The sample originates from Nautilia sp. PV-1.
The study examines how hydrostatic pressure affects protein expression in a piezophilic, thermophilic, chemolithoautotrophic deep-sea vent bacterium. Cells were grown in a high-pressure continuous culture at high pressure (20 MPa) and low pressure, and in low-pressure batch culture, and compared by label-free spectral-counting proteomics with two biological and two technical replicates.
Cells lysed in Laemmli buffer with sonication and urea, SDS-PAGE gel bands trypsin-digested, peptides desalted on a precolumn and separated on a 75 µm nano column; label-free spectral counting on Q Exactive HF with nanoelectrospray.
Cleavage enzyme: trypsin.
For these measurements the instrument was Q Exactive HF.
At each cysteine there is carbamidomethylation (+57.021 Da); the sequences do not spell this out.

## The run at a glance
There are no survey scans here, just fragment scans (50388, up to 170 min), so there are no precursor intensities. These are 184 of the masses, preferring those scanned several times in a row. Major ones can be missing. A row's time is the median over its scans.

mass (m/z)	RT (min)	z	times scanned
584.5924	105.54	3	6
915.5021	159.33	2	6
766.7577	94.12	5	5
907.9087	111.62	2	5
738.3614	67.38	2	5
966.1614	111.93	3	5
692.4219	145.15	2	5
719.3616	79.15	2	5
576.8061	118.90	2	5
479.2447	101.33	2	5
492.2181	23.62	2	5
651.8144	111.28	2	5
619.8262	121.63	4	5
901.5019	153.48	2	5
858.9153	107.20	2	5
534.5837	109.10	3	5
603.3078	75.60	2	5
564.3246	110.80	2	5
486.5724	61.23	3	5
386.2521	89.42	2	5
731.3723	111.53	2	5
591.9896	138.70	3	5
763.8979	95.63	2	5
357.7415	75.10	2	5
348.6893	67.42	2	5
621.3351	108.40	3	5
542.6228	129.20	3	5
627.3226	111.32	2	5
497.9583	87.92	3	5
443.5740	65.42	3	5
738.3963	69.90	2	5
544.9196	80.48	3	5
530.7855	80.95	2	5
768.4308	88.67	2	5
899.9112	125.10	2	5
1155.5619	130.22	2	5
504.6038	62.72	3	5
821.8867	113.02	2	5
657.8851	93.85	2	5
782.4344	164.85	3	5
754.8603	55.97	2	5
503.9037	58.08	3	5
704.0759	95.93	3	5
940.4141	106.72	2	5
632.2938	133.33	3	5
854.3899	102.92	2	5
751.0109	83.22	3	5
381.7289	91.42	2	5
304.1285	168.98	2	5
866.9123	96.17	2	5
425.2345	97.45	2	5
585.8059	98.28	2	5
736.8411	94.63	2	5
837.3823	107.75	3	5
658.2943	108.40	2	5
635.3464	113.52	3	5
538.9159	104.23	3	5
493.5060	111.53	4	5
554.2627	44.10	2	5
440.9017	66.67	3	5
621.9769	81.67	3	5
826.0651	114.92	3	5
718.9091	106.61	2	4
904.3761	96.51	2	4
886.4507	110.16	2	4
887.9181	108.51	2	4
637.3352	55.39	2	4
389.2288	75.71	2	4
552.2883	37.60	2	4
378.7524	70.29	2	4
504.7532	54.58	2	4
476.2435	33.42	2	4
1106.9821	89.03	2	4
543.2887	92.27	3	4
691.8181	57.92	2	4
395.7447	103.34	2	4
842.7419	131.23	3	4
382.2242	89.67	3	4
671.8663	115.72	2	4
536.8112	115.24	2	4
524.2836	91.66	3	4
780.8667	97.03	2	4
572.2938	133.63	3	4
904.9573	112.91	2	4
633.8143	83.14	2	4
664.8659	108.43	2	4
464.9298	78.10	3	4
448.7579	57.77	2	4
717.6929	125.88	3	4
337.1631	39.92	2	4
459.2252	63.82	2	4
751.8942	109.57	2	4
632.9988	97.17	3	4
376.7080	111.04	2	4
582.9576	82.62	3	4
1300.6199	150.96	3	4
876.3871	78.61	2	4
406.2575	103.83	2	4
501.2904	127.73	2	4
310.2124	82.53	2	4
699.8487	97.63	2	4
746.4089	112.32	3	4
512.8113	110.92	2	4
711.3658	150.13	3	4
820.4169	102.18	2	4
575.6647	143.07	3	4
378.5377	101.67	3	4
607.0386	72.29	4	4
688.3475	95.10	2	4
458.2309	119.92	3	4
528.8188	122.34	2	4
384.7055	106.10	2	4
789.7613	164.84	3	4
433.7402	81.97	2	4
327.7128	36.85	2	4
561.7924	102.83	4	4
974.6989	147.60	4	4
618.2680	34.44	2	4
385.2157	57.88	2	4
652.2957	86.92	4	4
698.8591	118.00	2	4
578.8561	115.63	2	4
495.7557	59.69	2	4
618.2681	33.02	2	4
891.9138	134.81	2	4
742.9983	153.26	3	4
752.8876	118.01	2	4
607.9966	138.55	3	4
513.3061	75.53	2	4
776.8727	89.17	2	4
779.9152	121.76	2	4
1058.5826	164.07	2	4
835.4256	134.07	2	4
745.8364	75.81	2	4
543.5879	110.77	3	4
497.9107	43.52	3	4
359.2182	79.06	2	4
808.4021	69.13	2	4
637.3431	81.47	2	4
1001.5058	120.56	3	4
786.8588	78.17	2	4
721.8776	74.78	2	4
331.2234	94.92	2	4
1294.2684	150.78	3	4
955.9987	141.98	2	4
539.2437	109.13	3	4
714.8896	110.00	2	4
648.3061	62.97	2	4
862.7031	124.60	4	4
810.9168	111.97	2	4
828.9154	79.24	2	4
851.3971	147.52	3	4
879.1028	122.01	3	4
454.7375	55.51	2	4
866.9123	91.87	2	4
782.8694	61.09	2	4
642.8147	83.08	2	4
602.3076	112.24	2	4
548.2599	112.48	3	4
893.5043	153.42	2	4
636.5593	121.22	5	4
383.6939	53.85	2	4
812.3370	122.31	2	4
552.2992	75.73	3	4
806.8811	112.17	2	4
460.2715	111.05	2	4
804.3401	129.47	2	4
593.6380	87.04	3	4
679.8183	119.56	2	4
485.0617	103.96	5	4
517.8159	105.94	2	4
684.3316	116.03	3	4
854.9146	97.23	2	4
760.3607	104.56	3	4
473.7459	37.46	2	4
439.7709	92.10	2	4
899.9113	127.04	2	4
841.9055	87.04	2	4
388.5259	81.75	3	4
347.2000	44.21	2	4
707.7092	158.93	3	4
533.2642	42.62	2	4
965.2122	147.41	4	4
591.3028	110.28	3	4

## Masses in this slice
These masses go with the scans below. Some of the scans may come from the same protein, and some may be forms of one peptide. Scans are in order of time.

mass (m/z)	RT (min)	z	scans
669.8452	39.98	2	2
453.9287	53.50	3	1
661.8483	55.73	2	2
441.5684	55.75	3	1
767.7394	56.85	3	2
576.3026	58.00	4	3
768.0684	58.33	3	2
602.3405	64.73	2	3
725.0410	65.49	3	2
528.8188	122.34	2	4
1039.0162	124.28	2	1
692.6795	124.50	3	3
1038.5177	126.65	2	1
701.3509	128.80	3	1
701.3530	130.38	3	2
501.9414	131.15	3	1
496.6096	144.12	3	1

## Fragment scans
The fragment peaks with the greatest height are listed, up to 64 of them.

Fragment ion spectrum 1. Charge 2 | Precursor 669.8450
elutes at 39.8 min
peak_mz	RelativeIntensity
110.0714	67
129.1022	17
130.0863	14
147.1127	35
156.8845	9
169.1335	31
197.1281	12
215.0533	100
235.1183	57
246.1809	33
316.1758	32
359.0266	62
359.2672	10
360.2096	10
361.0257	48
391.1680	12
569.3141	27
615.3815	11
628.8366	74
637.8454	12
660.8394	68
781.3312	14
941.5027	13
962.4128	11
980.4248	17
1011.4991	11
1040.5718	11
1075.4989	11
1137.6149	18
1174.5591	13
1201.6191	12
Suggested sequence: HPVENM(+15.99)GAQLVK
Posterior probability: 99%
Source protein: Chaperonin GroEL (groEL, B9L698, Nautilia profundicola)
Matched peaks:
110.07 → H immonium
129.10 → y1-18
130.09 → y1-17
147.11 → y1
169.13 → PV-28 internal
197.13 → PV internal
235.12 → b2
246.18 → y2
316.18 → b3-18
359.27 → y3
391.17 → b7(2+)
615.38 → y6
637.85 → precursor-64(2+)
660.84 → precursor-18(2+)
781.33 → b7
941.50 → y9-64
962.41 → b9-18
980.42 → b9
1040.57 → y10-64
1075.50 → b10-18
1174.56 → b11-18
1201.62 → y11

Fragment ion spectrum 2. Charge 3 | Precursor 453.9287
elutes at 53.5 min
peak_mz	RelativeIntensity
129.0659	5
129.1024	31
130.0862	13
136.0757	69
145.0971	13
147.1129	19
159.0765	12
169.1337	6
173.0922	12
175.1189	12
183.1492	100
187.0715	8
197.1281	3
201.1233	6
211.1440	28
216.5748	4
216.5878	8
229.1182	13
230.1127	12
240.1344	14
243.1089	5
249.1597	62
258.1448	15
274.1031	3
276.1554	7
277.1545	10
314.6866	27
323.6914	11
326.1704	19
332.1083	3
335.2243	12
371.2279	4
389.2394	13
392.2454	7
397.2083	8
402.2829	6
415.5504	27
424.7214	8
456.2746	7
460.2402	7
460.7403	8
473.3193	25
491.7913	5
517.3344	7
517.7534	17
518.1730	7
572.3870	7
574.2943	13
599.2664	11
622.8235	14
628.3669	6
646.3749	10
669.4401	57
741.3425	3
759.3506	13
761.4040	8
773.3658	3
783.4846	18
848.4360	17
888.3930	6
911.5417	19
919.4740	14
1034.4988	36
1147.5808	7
Suggested sequence: YITAGANPVAVKR
Posterior probability: 99%
Source protein: Chaperonin GroEL (groEL, B9L698, Nautilia profundicola)
Matched peaks:
136.08 → Y immonium
175.12 → y1
230.11 → TAG internal
243.11 → GAN internal
249.16 → a2
277.15 → b2
335.22 → y6(2+)
392.25 → y7(2+)
402.28 → y3
456.27 → y9(2+)
473.32 → y4
491.79 → y10(2+)
572.39 → y5
669.44 → y6
783.48 → y7
911.54 → y9

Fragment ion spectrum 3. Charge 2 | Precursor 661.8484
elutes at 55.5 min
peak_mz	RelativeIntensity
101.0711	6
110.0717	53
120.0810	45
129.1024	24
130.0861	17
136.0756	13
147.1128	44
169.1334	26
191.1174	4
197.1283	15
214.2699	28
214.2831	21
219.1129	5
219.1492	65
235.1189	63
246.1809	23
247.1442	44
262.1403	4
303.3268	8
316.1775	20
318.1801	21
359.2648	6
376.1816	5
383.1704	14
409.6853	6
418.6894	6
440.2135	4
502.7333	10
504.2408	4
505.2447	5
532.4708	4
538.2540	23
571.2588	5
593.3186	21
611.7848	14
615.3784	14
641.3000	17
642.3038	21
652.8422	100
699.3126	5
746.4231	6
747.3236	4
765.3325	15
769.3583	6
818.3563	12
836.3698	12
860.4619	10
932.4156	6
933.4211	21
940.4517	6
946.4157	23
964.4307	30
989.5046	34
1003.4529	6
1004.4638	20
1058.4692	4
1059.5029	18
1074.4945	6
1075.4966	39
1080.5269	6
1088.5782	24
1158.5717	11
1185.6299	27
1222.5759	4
Compared with scan 1, the neutral mass is about 15.99 Da lighter. Shared peaks include scan 1's b2, y1, y2, y3 and y6. Moved by the same mass, divided by the ion's charge: that scan's b7 to 765.33, b7(2+) to 383.17, b9 to 964.43, y11 to 1185.63.
Suggested sequence: HPVENMGAQLVK
Posterior probability: 99%
Source protein: Chaperonin GroEL (groEL, B9L698, Nautilia profundicola)
Matched peaks:
101.07 → Q immonium
110.07 → H immonium
129.10 → y1-18
130.09 → y1-17
147.11 → y1
169.13 → PV-28 internal
197.13 → PV internal
235.12 → b2
246.18 → y2
316.18 → b3-18
359.26 → y3
383.17 → b7(2+)
409.69 → b8-18(2+)
418.69 → b8(2+)
440.21 → PVEN internal
593.32 → y11(2+)
615.38 → y6
652.84 → precursor-18(2+)
746.42 → y7
747.32 → b7-18
765.33 → b7
818.36 → b8-18
836.37 → b8
860.46 → y8
946.42 → b9-18
964.43 → b9
989.50 → y9
1059.50 → b10-18
1088.58 → y10
1158.57 → b11-18
1185.63 → y11

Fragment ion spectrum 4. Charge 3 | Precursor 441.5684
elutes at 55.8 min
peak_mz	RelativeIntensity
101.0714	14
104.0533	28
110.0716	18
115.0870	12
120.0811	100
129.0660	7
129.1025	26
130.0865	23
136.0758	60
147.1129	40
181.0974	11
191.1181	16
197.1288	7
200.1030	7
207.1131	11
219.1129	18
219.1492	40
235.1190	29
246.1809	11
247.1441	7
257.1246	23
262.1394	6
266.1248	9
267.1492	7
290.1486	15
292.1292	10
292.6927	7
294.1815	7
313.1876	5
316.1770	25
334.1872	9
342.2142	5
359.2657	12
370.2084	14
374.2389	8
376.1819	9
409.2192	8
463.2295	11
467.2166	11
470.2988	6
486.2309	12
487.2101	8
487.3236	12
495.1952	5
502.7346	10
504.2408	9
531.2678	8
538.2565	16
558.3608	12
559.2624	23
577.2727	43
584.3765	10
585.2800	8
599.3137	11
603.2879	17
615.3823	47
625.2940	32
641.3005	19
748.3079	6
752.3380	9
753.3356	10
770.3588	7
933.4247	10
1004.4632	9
The same neutral mass as scan 3, at another charge and at about the same time. Shared peaks include scan 3's b2, y1, y2, y3 and y6.
Suggested sequence: HPVENMGAQLVK
Posterior probability: 99%
Source protein: Chaperonin GroEL (groEL, B9L698, Nautilia profundicola)
Matched peaks:
101.07 → Q immonium
104.05 → M immonium
110.07 → H immonium
129.10 → y1-18
130.09 → y1-17
147.11 → y1
235.12 → b2
246.18 → y2
257.12 → GAQ internal
313.19 → AQL internal
316.18 → b3-18
334.19 → b3
359.27 → y3
370.21 → GAQL internal
463.23 → b4
470.30 → y4-17
487.32 → y4
558.36 → y5
559.26 → b5-18
577.27 → b5
615.38 → y6
748.31 → b7-17

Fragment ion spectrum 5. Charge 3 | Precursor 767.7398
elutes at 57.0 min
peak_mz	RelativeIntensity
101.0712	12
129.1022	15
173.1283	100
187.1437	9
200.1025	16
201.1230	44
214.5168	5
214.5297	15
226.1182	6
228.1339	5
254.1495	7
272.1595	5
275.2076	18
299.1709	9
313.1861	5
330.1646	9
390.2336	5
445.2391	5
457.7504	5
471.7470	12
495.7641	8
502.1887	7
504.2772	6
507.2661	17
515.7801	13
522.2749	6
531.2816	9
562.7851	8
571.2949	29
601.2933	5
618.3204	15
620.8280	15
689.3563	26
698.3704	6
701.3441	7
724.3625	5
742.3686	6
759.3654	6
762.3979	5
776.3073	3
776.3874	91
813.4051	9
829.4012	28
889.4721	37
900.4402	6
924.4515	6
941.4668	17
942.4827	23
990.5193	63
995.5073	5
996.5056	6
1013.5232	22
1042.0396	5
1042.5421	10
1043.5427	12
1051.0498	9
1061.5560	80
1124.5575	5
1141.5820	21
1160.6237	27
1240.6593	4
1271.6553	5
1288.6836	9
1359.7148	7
Suggested sequence: TVENKEQIAQVATISANNDKK
Posterior probability: 99%
Source protein: Chaperonin GroEL (groEL, B9L698, Nautilia profundicola)
Matched peaks:
101.07 → Q immonium
129.10 → y1-18
173.13 → a2
200.10 → AQ internal
201.12 → b2
228.13 → QV internal
254.15 → VAT-18 internal
272.16 → VAT internal
275.21 → y2
299.17 → AQV internal
313.19 → QIA internal
330.16 → b3
390.23 → y3
445.24 → y8(2+)
471.75 → b8(2+)
495.76 → y9(2+)
504.28 → y4
507.27 → b9(2+)
522.27 → y10-18(2+)
531.28 → y10(2+)
562.79 → b10-17(2+)
571.29 → b10(2+)
601.29 → y5-17
618.32 → y5
620.83 → b11(2+)
689.36 → y6
701.34 → b6
759.37 → y7-17
776.39 → y7
829.40 → b7
889.47 → y8
942.48 → b8
990.52 → y9
995.51 → b9-18
996.51 → b9-17
1013.52 → b9
1042.04 → y19-18(2+)
1042.54 → y19-18(2+) isotope
1043.54 → y10-18
1051.05 → y19(2+)
1061.56 → y10
1124.56 → b10-17
1141.58 → b10
1160.62 → y11
1240.66 → b11
1271.66 → y12-17
1288.68 → y12
1359.71 → y13

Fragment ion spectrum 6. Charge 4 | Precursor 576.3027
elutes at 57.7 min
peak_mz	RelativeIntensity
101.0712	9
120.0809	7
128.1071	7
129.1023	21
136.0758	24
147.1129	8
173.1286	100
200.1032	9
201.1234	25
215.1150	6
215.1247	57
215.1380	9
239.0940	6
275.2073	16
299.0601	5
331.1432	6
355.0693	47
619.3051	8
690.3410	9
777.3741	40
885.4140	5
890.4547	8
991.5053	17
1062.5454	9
Suggested sequence: TVENKEQIAQVATISANN(+0.98)DKK
Posterior probability: 45%
Could also be: TVENKEQIAQVATISAN(+0.98)NDKK, probability 40%
Positional isomers that this scan does not fully resolve.
Source protein: Chaperonin GroEL (groEL, B9L698, Nautilia profundicola)
Matched peaks (best match):
101.07 → Q immonium
129.10 → y1-18
147.11 → y1
173.13 → a2
200.10 → AQ internal
201.12 → b2
215.14 → TI internal
275.21 → y2
619.31 → y5
690.34 → y6
777.37 → y7
890.45 → y8
991.51 → y9
1062.55 → y10

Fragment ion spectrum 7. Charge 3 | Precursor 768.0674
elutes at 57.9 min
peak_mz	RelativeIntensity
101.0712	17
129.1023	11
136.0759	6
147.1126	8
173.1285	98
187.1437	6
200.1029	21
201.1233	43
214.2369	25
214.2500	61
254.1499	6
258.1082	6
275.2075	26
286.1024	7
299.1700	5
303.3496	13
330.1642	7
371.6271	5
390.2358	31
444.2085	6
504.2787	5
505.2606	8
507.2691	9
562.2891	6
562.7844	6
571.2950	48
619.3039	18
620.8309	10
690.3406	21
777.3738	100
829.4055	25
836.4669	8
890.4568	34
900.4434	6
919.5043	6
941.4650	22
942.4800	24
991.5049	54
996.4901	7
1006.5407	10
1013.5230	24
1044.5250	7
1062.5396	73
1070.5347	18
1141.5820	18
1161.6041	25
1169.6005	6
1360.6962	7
Relative to scan 5, the neutral mass is about 0.98 Da heavier. The peaks in common include scan 5's b8, b9, b9(2+), b10, b10(2+), b11(2+), y2 and y3. Shifted by that mass: scan 5's y4 to 505.26, y5 to 619.30, y6 to 690.34, y7 to 777.37, y8 to 890.46.
Suggested sequence: TVENKEQIAQVATISANN(+0.98)DKK
Posterior probability: 75%
Could also be: TVENKEQIAQVATISAN(+0.98)NDKK, probability 20%
Positional isomers that this scan does not fully resolve.
Source protein: Chaperonin GroEL (groEL, B9L698, Nautilia profundicola)
Matched peaks (best match):
101.07 → Q immonium
129.10 → y1-18
147.11 → y1
173.13 → a2
200.10 → AQ internal
201.12 → b2
258.11 → EQ internal
275.21 → y2
299.17 → AQV internal
330.16 → b3
390.24 → y3
444.21 → b4
505.26 → y4
507.27 → b9(2+)
562.29 → b10-18(2+)
562.78 → b10-17(2+)
571.30 → b10(2+)
619.30 → y5
620.83 → b11(2+)
690.34 → y6
777.37 → y7
829.41 → b7
890.46 → y8
942.48 → b8
991.50 → y9
996.49 → b9-17
1013.52 → b9
1044.53 → y10-18
1062.54 → y10
1141.58 → b10
1161.60 → y11
1360.70 → y13

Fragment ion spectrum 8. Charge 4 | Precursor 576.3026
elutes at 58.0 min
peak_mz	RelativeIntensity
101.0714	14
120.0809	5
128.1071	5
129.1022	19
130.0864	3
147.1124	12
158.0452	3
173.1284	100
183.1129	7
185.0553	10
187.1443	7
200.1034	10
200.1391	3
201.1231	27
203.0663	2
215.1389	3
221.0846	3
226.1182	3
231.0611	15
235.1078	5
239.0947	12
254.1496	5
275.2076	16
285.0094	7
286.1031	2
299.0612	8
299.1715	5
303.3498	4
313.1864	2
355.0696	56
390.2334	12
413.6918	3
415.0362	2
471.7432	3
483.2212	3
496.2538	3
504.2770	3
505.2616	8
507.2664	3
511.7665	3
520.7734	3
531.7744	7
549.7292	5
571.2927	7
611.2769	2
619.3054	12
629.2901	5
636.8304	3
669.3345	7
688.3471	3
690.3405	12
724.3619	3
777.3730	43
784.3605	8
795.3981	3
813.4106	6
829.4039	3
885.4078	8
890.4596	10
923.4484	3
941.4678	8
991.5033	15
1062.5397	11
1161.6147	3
Against scan 5, this peptide measures about 0.98 Da heavier. Recurring here: that scan's b2, b7, b8(2+), b9(2+), b10(2+), y2 and y3. Shifted by that mass: that scan's y4 to 505.26, y5 to 619.31, y6 to 690.34, y7 to 777.37, y8 to 890.46.
Suggested sequence: TVENKEQIAQVATISANN(+0.98)DKK
Posterior probability: 80%
Could also be: TVENKEQIAQVATISAN(+0.98)NDKK, probability 20%
Positional isomers that this scan does not fully resolve.
Source protein: Chaperonin GroEL (groEL, B9L698, Nautilia profundicola)
Matched peaks (best match):
101.07 → Q immonium
129.10 → y1-18
130.09 → y1-17
147.11 → y1
173.13 → a2
183.11 → b2-18
187.14 → TI-28 internal
200.10 → AQ internal
201.12 → b2
203.07 → N(+0.98)D-28 internal
215.14 → TI internal
231.06 → N(+0.98)D internal
275.21 → y2
299.17 → AQV internal
313.19 → QIA internal
390.23 → y3
471.74 → b8(2+)
496.25 → y9(2+)
505.26 → y4
507.27 → b9(2+)
531.77 → y10(2+)
571.29 → b10(2+)
619.31 → y5
636.83 → y12-17(2+)
690.34 → y6
777.37 → y7
829.40 → b7
890.46 → y8
991.50 → y9
1062.54 → y10
1161.61 → y11

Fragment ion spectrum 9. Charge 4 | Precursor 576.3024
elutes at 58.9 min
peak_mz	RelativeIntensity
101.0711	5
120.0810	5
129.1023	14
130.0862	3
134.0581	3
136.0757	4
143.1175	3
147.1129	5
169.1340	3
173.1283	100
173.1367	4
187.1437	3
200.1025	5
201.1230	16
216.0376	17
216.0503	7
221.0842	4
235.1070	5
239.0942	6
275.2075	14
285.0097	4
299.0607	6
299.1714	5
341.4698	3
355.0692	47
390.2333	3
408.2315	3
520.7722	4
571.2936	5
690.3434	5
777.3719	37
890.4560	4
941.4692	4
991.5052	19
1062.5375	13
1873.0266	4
Relative to scan 5, the neutral mass is about 0.98 Da heavier. Shared peaks include scan 5's b2, b10(2+), y2 and y3. Shifted by that mass: scan 5's y6 to 690.34, y7 to 777.37, y8 to 890.46, y9 to 991.51, y10 to 1062.54.
Suggested sequence: TVENKEQIAQVATISANN(+0.98)DKK
Posterior probability: 60%
Could also be: TVENKEQIAQVATISAN(+0.98)NDKK, probability 35%
Positional isomers that this scan does not fully resolve.
Source protein: Chaperonin GroEL (groEL, B9L698, Nautilia profundicola)
Matched peaks (best match):
101.07 → Q immonium
129.10 → y1-18
130.09 → y1-17
147.11 → y1
173.13 → a2
200.10 → AQ internal
201.12 → b2
275.21 → y2
299.17 → AQV internal
390.23 → y3
571.29 → b10(2+)
690.34 → y6
777.37 → y7
890.46 → y8
991.51 → y9
1062.54 → y10

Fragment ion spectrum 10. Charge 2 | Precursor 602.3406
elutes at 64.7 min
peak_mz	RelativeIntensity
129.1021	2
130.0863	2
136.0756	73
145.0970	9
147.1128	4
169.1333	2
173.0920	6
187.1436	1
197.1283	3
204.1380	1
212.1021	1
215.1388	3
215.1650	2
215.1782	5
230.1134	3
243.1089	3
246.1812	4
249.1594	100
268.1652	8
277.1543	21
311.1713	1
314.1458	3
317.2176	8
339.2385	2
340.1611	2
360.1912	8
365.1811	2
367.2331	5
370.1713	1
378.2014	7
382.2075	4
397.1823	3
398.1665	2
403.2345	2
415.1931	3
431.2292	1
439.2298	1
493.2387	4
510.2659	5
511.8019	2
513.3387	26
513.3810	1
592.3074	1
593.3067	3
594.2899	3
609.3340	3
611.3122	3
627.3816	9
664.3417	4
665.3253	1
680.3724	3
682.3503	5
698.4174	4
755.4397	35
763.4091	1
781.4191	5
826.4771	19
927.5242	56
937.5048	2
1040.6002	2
Compared with scan 2, this peptide measures about 156.10 Da lighter. Recurring here: scan 2's b2. Moved by the same mass: that scan's y3 to 246.18 (y2 here), y4 to 317.22 (y3 here), y6 to 513.34 (y5 here), y7 to 627.38 (y6 here), y9 to 755.44 (y8 here).
Suggested sequence: YITAGANPVAVK
Posterior probability: 99%
Source protein: Chaperonin GroEL (groEL, B9L698, Nautilia profundicola)
Matched peaks:
129.10 → y1-18
130.09 → y1-17
136.08 → Y immonium
145.10 → TA-28 internal
147.11 → y1
169.13 → PV-28 internal
173.09 → TA internal
187.14 → IT-28 internal
197.13 → PV internal
212.10 → NP internal
215.14 → IT internal
230.11 → TAG internal
243.11 → GAN internal
246.18 → y2
249.16 → a2
268.17 → PVA internal
277.15 → b2
311.17 → NPV internal
314.15 → AGAN internal
317.22 → y3
340.16 → GANP internal
360.19 → b3-18
367.23 → PVAV internal
378.20 → b3
382.21 → ANPV internal
431.23 → b4-18
511.80 → y11-18(2+)
513.34 → y5
627.38 → y6
698.42 → y7
755.44 → y8
826.48 → y9
927.52 → y10
1040.60 → y11

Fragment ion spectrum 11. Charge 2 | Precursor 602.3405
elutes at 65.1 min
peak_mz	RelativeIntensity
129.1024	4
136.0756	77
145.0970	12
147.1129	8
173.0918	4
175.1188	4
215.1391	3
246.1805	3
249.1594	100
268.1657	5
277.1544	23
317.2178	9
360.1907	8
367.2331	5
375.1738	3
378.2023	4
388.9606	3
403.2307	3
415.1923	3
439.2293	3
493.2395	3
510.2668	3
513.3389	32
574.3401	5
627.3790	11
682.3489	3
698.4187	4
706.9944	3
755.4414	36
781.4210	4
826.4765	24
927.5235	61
Same precursor as scan 10 and at about the same time. Recurring here: that scan's y2, y3, y5, y6, y7, y8, y9 and y10.
Suggested sequence: YITAGANPVAVK
Posterior probability: 99%
Source protein: Chaperonin GroEL (groEL, B9L698, Nautilia profundicola)
Matched peaks:
129.10 → y1-18
136.08 → Y immonium
145.10 → TA-28 internal
147.11 → y1
173.09 → TA internal
215.14 → IT internal
246.18 → y2
249.16 → a2
268.17 → PVA internal
277.15 → b2
317.22 → y3
360.19 → b3-18
367.23 → PVAV internal
378.20 → b3
513.34 → y5
627.38 → y6
698.42 → y7
755.44 → y8
826.48 → y9
927.52 → y10

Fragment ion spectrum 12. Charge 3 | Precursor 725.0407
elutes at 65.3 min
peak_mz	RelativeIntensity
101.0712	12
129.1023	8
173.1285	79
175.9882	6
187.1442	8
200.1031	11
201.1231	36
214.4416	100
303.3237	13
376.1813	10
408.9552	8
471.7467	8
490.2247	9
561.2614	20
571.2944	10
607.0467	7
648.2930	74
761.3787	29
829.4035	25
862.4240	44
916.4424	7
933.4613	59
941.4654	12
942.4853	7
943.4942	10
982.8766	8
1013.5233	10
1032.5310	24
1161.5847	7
Relative to scan 5, the neutral mass is about 128.10 Da lighter. Shared peaks include scan 5's b2, b7, b8, b8(2+), b9 and b10(2+). Moved by the same mass: scan 5's y4 to 376.18 (y3 here), y5 to 490.22 (y4 here), y6 to 561.26 (y5 here), y7 to 648.29 (y6 here), y8 to 761.38 (y7 here).
Suggested sequence: TVENKEQIAQVATISANNDK
Posterior probability: 99%
Source protein: Chaperonin GroEL (groEL, B9L698, Nautilia profundicola)
Matched peaks:
101.07 → Q immonium
129.10 → y1-18
173.13 → a2
200.10 → AQ internal
201.12 → b2
376.18 → y3
471.75 → b8(2+)
490.22 → y4
561.26 → y5
571.29 → b10(2+)
648.29 → y6
761.38 → y7
829.40 → b7
862.42 → y8
916.44 → y9-17
933.46 → y9
942.49 → b8
1013.52 → b9
1032.53 → y10

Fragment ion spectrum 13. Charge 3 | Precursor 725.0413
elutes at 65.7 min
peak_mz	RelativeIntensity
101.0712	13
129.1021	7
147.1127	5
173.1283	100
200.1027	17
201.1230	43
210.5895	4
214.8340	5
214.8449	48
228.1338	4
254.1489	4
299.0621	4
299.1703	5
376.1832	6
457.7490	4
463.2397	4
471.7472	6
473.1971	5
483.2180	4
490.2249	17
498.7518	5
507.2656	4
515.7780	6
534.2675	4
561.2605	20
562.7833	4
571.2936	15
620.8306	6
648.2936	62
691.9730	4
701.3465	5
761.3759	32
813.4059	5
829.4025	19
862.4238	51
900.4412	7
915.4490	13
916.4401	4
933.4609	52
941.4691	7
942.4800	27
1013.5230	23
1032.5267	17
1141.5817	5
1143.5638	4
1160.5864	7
The same precursor as scan 12 and at about the same time. The peaks in common include that scan's y3, y4, y5, y6, y7, y8, y9 and y10.
Suggested sequence: TVENKEQIAQVATISANNDK
Posterior probability: 99%
Source protein: Chaperonin GroEL (groEL, B9L698, Nautilia profundicola)
Matched peaks:
101.07 → Q immonium
129.10 → y1-18
147.11 → y1
173.13 → a2
200.10 → AQ internal
201.12 → b2
228.13 → QV internal
299.17 → AQV internal
376.18 → y3
471.75 → b8(2+)
473.20 → y4-17
490.22 → y4
498.75 → b9-17(2+)
507.27 → b9(2+)
561.26 → y5
562.78 → b10-17(2+)
571.29 → b10(2+)
620.83 → b11(2+)
648.29 → y6
701.35 → b6
761.38 → y7
829.40 → b7
862.42 → y8
915.45 → y9-18
916.44 → y9-17
933.46 → y9
942.48 → b8
1013.52 → b9
1032.53 → y10
1141.58 → b10
1143.56 → y11-17
1160.59 → y11

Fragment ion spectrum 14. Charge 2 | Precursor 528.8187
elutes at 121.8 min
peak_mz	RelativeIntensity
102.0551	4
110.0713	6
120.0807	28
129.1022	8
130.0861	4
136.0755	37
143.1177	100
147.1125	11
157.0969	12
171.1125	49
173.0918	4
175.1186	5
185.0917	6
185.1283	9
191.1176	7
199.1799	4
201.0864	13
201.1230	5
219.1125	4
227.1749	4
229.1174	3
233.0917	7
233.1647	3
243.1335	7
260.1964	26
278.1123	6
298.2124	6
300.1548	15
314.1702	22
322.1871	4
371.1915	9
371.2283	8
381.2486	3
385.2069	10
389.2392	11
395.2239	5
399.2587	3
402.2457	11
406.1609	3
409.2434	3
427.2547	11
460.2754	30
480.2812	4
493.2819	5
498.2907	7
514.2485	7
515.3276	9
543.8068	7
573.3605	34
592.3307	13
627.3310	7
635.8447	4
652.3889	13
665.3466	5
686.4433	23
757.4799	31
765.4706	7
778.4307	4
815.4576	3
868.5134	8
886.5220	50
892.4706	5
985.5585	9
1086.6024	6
Suggested sequence: AVEAIIAELK
Posterior probability: 99%
Source protein: Chaperonin GroEL (groEL, B9L698, Nautilia profundicola)
Matched peaks:
102.06 → E immonium
129.10 → y1-18
130.09 → y1-17
143.12 → a2
147.11 → y1
171.11 → b2
173.09 → EA-28 internal
185.13 → AI internal
199.18 → II-28 internal
201.09 → EA internal
201.12 → VE-28 internal
227.17 → II internal
229.12 → VE internal
243.13 → EL internal
260.20 → y2
298.21 → AII internal
300.15 → b3
314.17 → EAI internal
371.19 → b4
371.23 → y3-18
389.24 → y3
427.25 → EAII internal
460.28 → y4
573.36 → y5
686.44 → y6
757.48 → y7
868.51 → y8-18
886.52 → y8

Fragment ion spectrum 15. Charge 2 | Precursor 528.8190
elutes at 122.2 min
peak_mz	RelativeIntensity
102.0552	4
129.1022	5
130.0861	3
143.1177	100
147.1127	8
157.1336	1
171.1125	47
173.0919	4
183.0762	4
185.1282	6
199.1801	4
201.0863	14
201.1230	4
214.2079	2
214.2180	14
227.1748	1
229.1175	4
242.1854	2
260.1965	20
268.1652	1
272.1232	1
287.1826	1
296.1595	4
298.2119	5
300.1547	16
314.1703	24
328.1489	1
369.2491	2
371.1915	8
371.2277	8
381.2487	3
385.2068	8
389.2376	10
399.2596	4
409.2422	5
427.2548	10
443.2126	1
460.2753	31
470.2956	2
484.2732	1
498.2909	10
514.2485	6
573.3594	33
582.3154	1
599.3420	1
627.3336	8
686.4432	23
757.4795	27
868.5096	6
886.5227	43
The same precursor as scan 14 and at about the same time. The peaks in common include scan 14's y1, y2, y3, y4, y5, y6, y7 and y8.
Suggested sequence: AVEAIIAELK
Posterior probability: 99%
Source protein: Chaperonin GroEL (groEL, B9L698, Nautilia profundicola)
Matched peaks:
102.06 → E immonium
129.10 → y1-18
130.09 → y1-17
143.12 → a2
147.11 → y1
157.13 → AI-28 internal
171.11 → b2
173.09 → EA-28 internal
183.08 → EA-18 internal
185.13 → AI internal
199.18 → II-28 internal
201.09 → EA internal
201.12 → VE-28 internal
227.17 → II internal
229.12 → VE internal
242.19 → y2-18
260.20 → y2
287.18 → y5(2+)
296.16 → EAI-18 internal
298.21 → AII internal
300.15 → b3
314.17 → EAI internal
369.25 → AIIA internal
371.19 → b4
371.23 → y3-18
389.24 → y3
427.25 → EAII internal
460.28 → y4
484.27 → b5
573.36 → y5
686.44 → y6
757.48 → y7
868.51 → y8-18
886.52 → y8

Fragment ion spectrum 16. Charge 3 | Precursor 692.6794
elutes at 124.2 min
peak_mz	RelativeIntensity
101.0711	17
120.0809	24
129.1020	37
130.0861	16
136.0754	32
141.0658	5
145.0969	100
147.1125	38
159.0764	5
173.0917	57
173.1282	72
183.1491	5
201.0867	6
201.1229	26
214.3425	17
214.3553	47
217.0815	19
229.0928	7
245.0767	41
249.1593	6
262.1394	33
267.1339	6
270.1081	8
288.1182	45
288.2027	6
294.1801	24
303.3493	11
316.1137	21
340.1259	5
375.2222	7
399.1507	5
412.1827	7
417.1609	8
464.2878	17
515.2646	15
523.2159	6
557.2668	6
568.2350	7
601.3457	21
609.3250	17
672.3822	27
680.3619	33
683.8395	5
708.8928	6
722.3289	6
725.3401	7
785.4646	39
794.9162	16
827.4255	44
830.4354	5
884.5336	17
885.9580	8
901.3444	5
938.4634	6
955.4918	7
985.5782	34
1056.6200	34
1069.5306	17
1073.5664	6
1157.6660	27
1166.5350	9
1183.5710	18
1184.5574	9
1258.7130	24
Suggested sequence: TADEAGDGTTTATVLAHAVFK
Posterior probability: 99%
Source protein: Chaperonin GroEL (groEL, B9L698, Nautilia profundicola)
Matched peaks:
120.08 → F immonium
129.10 → y1-18
130.09 → y1-17
141.07 → GT-18 internal
145.10 → a2
147.11 → y1
159.08 → GT internal
173.09 → b2
201.09 → EA internal
217.08 → DE-28 internal
245.08 → DE internal
270.11 → b3-18
288.12 → b3
294.18 → y2
316.11 → ADE internal
399.15 → b4-18
417.16 → b4
464.29 → y4
601.35 → y5
672.38 → y6
708.89 → y14(2+)
785.46 → y7
794.92 → y16(2+)
830.44 → y17(2+)
884.53 → y8
885.96 → y18-18(2+)
901.34 → b10-18
985.58 → y9
1056.62 → y10
1157.67 → y11
1258.71 → y12
Likely interfering peptide: SLNNQFASFIDK [z=2] - b2 201.12, y2 262.14, y3 375.22, b5 557.27, y5 609.33, y6 680.36, y7 827.43, y8 955.49, y9 1069.53, y10 1183.57

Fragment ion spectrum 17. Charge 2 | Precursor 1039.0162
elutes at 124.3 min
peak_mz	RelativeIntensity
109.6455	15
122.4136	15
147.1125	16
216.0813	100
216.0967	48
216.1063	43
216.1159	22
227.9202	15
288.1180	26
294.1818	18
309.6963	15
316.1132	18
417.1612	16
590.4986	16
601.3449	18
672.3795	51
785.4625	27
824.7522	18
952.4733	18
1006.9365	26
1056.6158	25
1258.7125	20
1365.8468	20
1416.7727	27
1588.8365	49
Suggested sequence: TADEAGDGTTTATVLAHAVFK selected as M+1
Posterior probability: 99%
Source protein: Chaperonin GroEL (groEL, B9L698, Nautilia profundicola)
Matched peaks:
147.11 → y1
288.12 → b3
294.18 → y2
316.11 → ADE internal
417.16 → b4
601.34 → y5
672.38 → y6
785.46 → y7
952.47 → y19(2+)
1056.62 → y10
1258.71 → y12
1416.77 → y14
1588.84 → y16

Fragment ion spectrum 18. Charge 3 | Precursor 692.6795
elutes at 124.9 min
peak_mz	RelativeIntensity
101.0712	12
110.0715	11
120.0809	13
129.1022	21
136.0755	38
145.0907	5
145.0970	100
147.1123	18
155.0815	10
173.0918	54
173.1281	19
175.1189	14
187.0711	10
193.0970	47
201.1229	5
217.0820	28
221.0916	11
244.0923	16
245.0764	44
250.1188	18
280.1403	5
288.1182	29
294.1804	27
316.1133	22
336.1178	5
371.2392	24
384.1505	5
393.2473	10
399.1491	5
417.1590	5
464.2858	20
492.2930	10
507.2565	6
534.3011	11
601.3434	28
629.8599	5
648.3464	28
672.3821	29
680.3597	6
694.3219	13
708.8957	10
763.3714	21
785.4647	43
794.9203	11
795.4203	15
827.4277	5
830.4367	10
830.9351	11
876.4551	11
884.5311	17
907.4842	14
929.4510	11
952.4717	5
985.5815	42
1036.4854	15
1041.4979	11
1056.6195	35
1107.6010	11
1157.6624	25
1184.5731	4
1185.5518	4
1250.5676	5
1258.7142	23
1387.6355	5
Same precursor as scan 16. Shared peaks include scan 16's y8, y9, y10, y11, y12, y14(2+), y16(2+) and y17(2+).
Suggested sequence: TADEAGDGTTTATVLAHAVFK
Posterior probability: 99%
Source protein: Chaperonin GroEL (groEL, B9L698, Nautilia profundicola)
Matched peaks:
110.07 → H immonium
120.08 → F immonium
129.10 → y1-18
145.10 → a2
147.11 → y1
155.08 → b2-18
173.09 → b2
173.13 → TV-28 internal
187.07 → AD internal
201.12 → TV internal
217.08 → DE-28 internal
244.09 → AGD internal
245.08 → DE internal
280.14 → AHA internal
288.12 → b3
294.18 → y2
316.11 → ADE internal
393.25 → y3
399.15 → b4-18
417.16 → b4
464.29 → y4
601.34 → y5
629.86 → y12(2+)
672.38 → y6
708.90 → y14(2+)
785.46 → y7
794.92 → y16(2+)
795.42 → y16(2+) isotope
830.44 → y17(2+)
830.94 → y17(2+) isotope
884.53 → y8
952.47 → y19(2+)
985.58 → y9
1056.62 → y10
1157.66 → y11
1258.71 → y12

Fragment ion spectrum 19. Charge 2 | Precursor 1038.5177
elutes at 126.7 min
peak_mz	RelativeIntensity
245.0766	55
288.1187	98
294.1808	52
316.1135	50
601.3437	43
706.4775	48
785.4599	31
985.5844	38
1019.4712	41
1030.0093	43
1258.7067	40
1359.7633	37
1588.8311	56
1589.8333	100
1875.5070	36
The same neutral mass as scan 18, in a different charge state, but 2 min later. Recurring here: that scan's b3, y2, y5, y7, y9 and y12.
Suggested sequence: TADEAGDGTTTATVLAHAVFK
Posterior probability: 90%
Source protein: Chaperonin GroEL (groEL, B9L698, Nautilia profundicola)
Matched peaks:
245.08 → DE internal
288.12 → b3
294.18 → y2
316.11 → ADE internal
601.34 → y5
785.46 → y7
985.58 → y9
1030.01 → precursor-17(2+)
1258.71 → y12
1359.76 → y13
1588.83 → y16
1589.83 → y16 isotope

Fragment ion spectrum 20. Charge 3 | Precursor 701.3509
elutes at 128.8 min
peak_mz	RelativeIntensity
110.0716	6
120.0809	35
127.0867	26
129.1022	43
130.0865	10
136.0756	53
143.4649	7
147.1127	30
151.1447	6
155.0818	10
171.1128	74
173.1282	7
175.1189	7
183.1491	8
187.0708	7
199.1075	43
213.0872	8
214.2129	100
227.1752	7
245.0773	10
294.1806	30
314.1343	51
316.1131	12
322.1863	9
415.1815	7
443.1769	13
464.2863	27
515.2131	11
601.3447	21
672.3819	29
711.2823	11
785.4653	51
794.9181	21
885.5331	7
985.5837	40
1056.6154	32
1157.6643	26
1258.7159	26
Relative to scan 19, the neutral mass is about 26.01 Da heavier. Recurring here: scan 19's y2, y5, y7, y9 and y12. Moved by the same mass: scan 19's b3 to 314.13.
Suggested sequence: (+26.02)-TADEAGDGTTTATVLAHAVFK
Posterior probability: 90%
Source protein: Chaperonin GroEL (groEL, B9L698, Nautilia profundicola)
Matched peaks:
110.07 → H immonium
120.08 → F immonium
129.10 → y1-18
130.09 → y1-17
147.11 → y1
171.11 → a2
187.07 → AD internal
199.11 → b2
245.08 → DE internal
294.18 → y2
314.13 → b3
316.11 → ADE internal
322.19 → LAH internal
415.18 → a4
443.18 → b4
464.29 → y4
601.34 → y5
672.38 → y6
785.47 → y7
794.92 → y16(2+)
985.58 → y9
1056.62 → y10
1157.66 → y11
1258.72 → y12

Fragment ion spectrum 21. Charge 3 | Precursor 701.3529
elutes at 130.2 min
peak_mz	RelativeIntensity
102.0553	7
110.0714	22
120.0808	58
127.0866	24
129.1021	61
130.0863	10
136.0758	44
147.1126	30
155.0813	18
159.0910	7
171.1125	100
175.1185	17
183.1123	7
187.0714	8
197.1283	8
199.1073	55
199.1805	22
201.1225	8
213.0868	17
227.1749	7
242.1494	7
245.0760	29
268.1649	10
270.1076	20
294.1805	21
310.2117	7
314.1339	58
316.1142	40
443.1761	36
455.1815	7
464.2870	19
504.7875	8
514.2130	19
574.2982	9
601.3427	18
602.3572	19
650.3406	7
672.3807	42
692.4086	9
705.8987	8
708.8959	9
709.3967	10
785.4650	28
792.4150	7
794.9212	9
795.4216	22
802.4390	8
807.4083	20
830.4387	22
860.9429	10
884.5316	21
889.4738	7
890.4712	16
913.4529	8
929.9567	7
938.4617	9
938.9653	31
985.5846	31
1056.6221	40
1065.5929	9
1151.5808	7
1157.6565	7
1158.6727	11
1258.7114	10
Same precursor as scan 20. Shared peaks include scan 20's y5, y6, y7, y9, y10, y11, y12 and y16(2+).
Suggested sequence: (+26.02)-TADEAGDGTTTATVLAHAVFK
Posterior probability: 90%
Source protein: Chaperonin GroEL (groEL, B9L698, Nautilia profundicola)
Matched peaks:
102.06 → E immonium
110.07 → H immonium
120.08 → F immonium
129.10 → y1-18
130.09 → y1-17
147.11 → y1
171.11 → a2
183.11 → TV-18 internal
187.07 → AD internal
197.13 → y3(2+)
199.11 → b2
201.12 → TV internal
245.08 → DE internal
294.18 → y2
314.13 → b3
316.11 → ADE internal
443.18 → b4
464.29 → y4
514.21 → b5
601.34 → y5
672.38 → y6
708.90 → y14(2+)
709.40 → y14(2+) isotope
785.47 → y7
794.92 → y16(2+)
830.44 → y17(2+)
884.53 → y8
985.58 → y9
1056.62 → y10
1157.66 → y11
1258.71 → y12

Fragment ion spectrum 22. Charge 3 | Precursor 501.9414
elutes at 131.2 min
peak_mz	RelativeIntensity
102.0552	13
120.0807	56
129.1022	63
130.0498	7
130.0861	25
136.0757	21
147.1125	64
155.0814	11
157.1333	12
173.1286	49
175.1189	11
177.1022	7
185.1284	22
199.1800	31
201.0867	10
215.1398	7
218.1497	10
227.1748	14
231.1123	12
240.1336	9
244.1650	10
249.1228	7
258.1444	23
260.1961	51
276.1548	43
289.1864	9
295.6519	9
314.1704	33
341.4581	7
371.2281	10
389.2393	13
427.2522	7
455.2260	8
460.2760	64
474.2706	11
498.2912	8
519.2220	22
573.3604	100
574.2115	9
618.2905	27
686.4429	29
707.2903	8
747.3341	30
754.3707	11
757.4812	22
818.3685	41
Relative to scan 15, the neutral mass is about 447.18 Da heavier. Recurring here: scan 15's y1, y2, y3, y4, y5, y6 and y7. Shifted by that mass: that scan's b2 to 618.29 (b6 here), b3 to 747.33 (b7 here), b4 to 818.37 (b8 here).
Suggested sequence: GM(+15.99)DKAVEAIIAELK
Posterior probability: 99%
Source protein: Chaperonin GroEL (groEL, B9L698, Nautilia profundicola)
Matched peaks:
102.06 → E immonium
129.10 → y1-18
130.09 → y1-17
147.11 → y1
157.13 → AI-28 internal
185.13 → AI internal
199.18 → II-28 internal
201.09 → EA internal
227.17 → II internal
260.20 → y2
314.17 → EAI internal
371.23 → y3-18
389.24 → y3
427.25 → EAII internal
455.23 → b5-64
460.28 → y4
519.22 → b5
573.36 → y5
618.29 → b6
686.44 → y6
747.33 → b7
754.37 → b8-64
757.48 → y7
818.37 → b8

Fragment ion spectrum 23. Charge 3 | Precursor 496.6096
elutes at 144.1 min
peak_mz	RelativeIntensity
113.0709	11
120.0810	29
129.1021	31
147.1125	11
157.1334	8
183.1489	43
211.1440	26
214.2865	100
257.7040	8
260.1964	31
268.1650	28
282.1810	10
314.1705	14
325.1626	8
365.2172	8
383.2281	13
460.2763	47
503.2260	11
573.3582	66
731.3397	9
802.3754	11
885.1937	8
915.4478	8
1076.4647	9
Compared with scan 22, this peptide measures about 16.00 Da lighter. Shared peaks include scan 22's y1, y2, y4 and y5. Moved by the same mass: scan 22's b5 to 503.23, b7 to 731.34, b8 to 802.38.
Suggested sequence: GMDKAVEAIIAELK
Posterior probability: 99%
Source protein: Chaperonin GroEL (groEL, B9L698, Nautilia profundicola)
Matched peaks:
129.10 → y1-18
147.11 → y1
260.20 → y2
314.17 → EAI internal
460.28 → y4
503.23 → b5
573.36 → y5
731.34 → b7
802.38 → b8
915.45 → b9

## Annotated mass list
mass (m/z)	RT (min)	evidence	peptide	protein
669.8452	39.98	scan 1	HPVENM(+15.99)GAQLVK	groEL
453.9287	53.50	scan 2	YITAGANPVAVKR	groEL
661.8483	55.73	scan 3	HPVENMGAQLVK	groEL
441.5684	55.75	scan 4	HPVENMGAQLVK	groEL
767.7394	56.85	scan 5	TVENKEQIAQVATISANNDKK	groEL
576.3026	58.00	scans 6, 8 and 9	TVENKEQIAQVATISANN(+0.98)DKK (site uncertain)	groEL
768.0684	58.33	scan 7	TVENKEQIAQVATISANN(+0.98)DKK (site uncertain)	groEL
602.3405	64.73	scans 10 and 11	YITAGANPVAVK	groEL
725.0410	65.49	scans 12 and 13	TVENKEQIAQVATISANNDK	groEL
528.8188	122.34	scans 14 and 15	AVEAIIAELK	groEL
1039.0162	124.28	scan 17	TADEAGDGTTTATVLAHAVFK selected as M+1	groEL
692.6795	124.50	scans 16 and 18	TADEAGDGTTTATVLAHAVFK	groEL
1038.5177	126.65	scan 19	TADEAGDGTTTATVLAHAVFK	groEL
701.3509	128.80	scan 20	(+26.02)-TADEAGDGTTTATVLAHAVFK	groEL
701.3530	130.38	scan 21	(+26.02)-TADEAGDGTTTATVLAHAVFK	groEL
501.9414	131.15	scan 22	GM(+15.99)DKAVEAIIAELK	groEL
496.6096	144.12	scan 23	GMDKAVEAIIAELK	groEL

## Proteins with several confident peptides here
- Scans 1, 2, 3, 4, 5, 6, 7, 8, 9, 10, 11, 12, 13, 14, 15, 16, 17, 18, 19, 20, 21, 22 and 23: 8 peptides of Chaperonin GroEL (groEL, B9L698, Nautilia profundicola). These scans cover residues 64-75, 81-101, 106-132 and 137-157 of its 545 residues.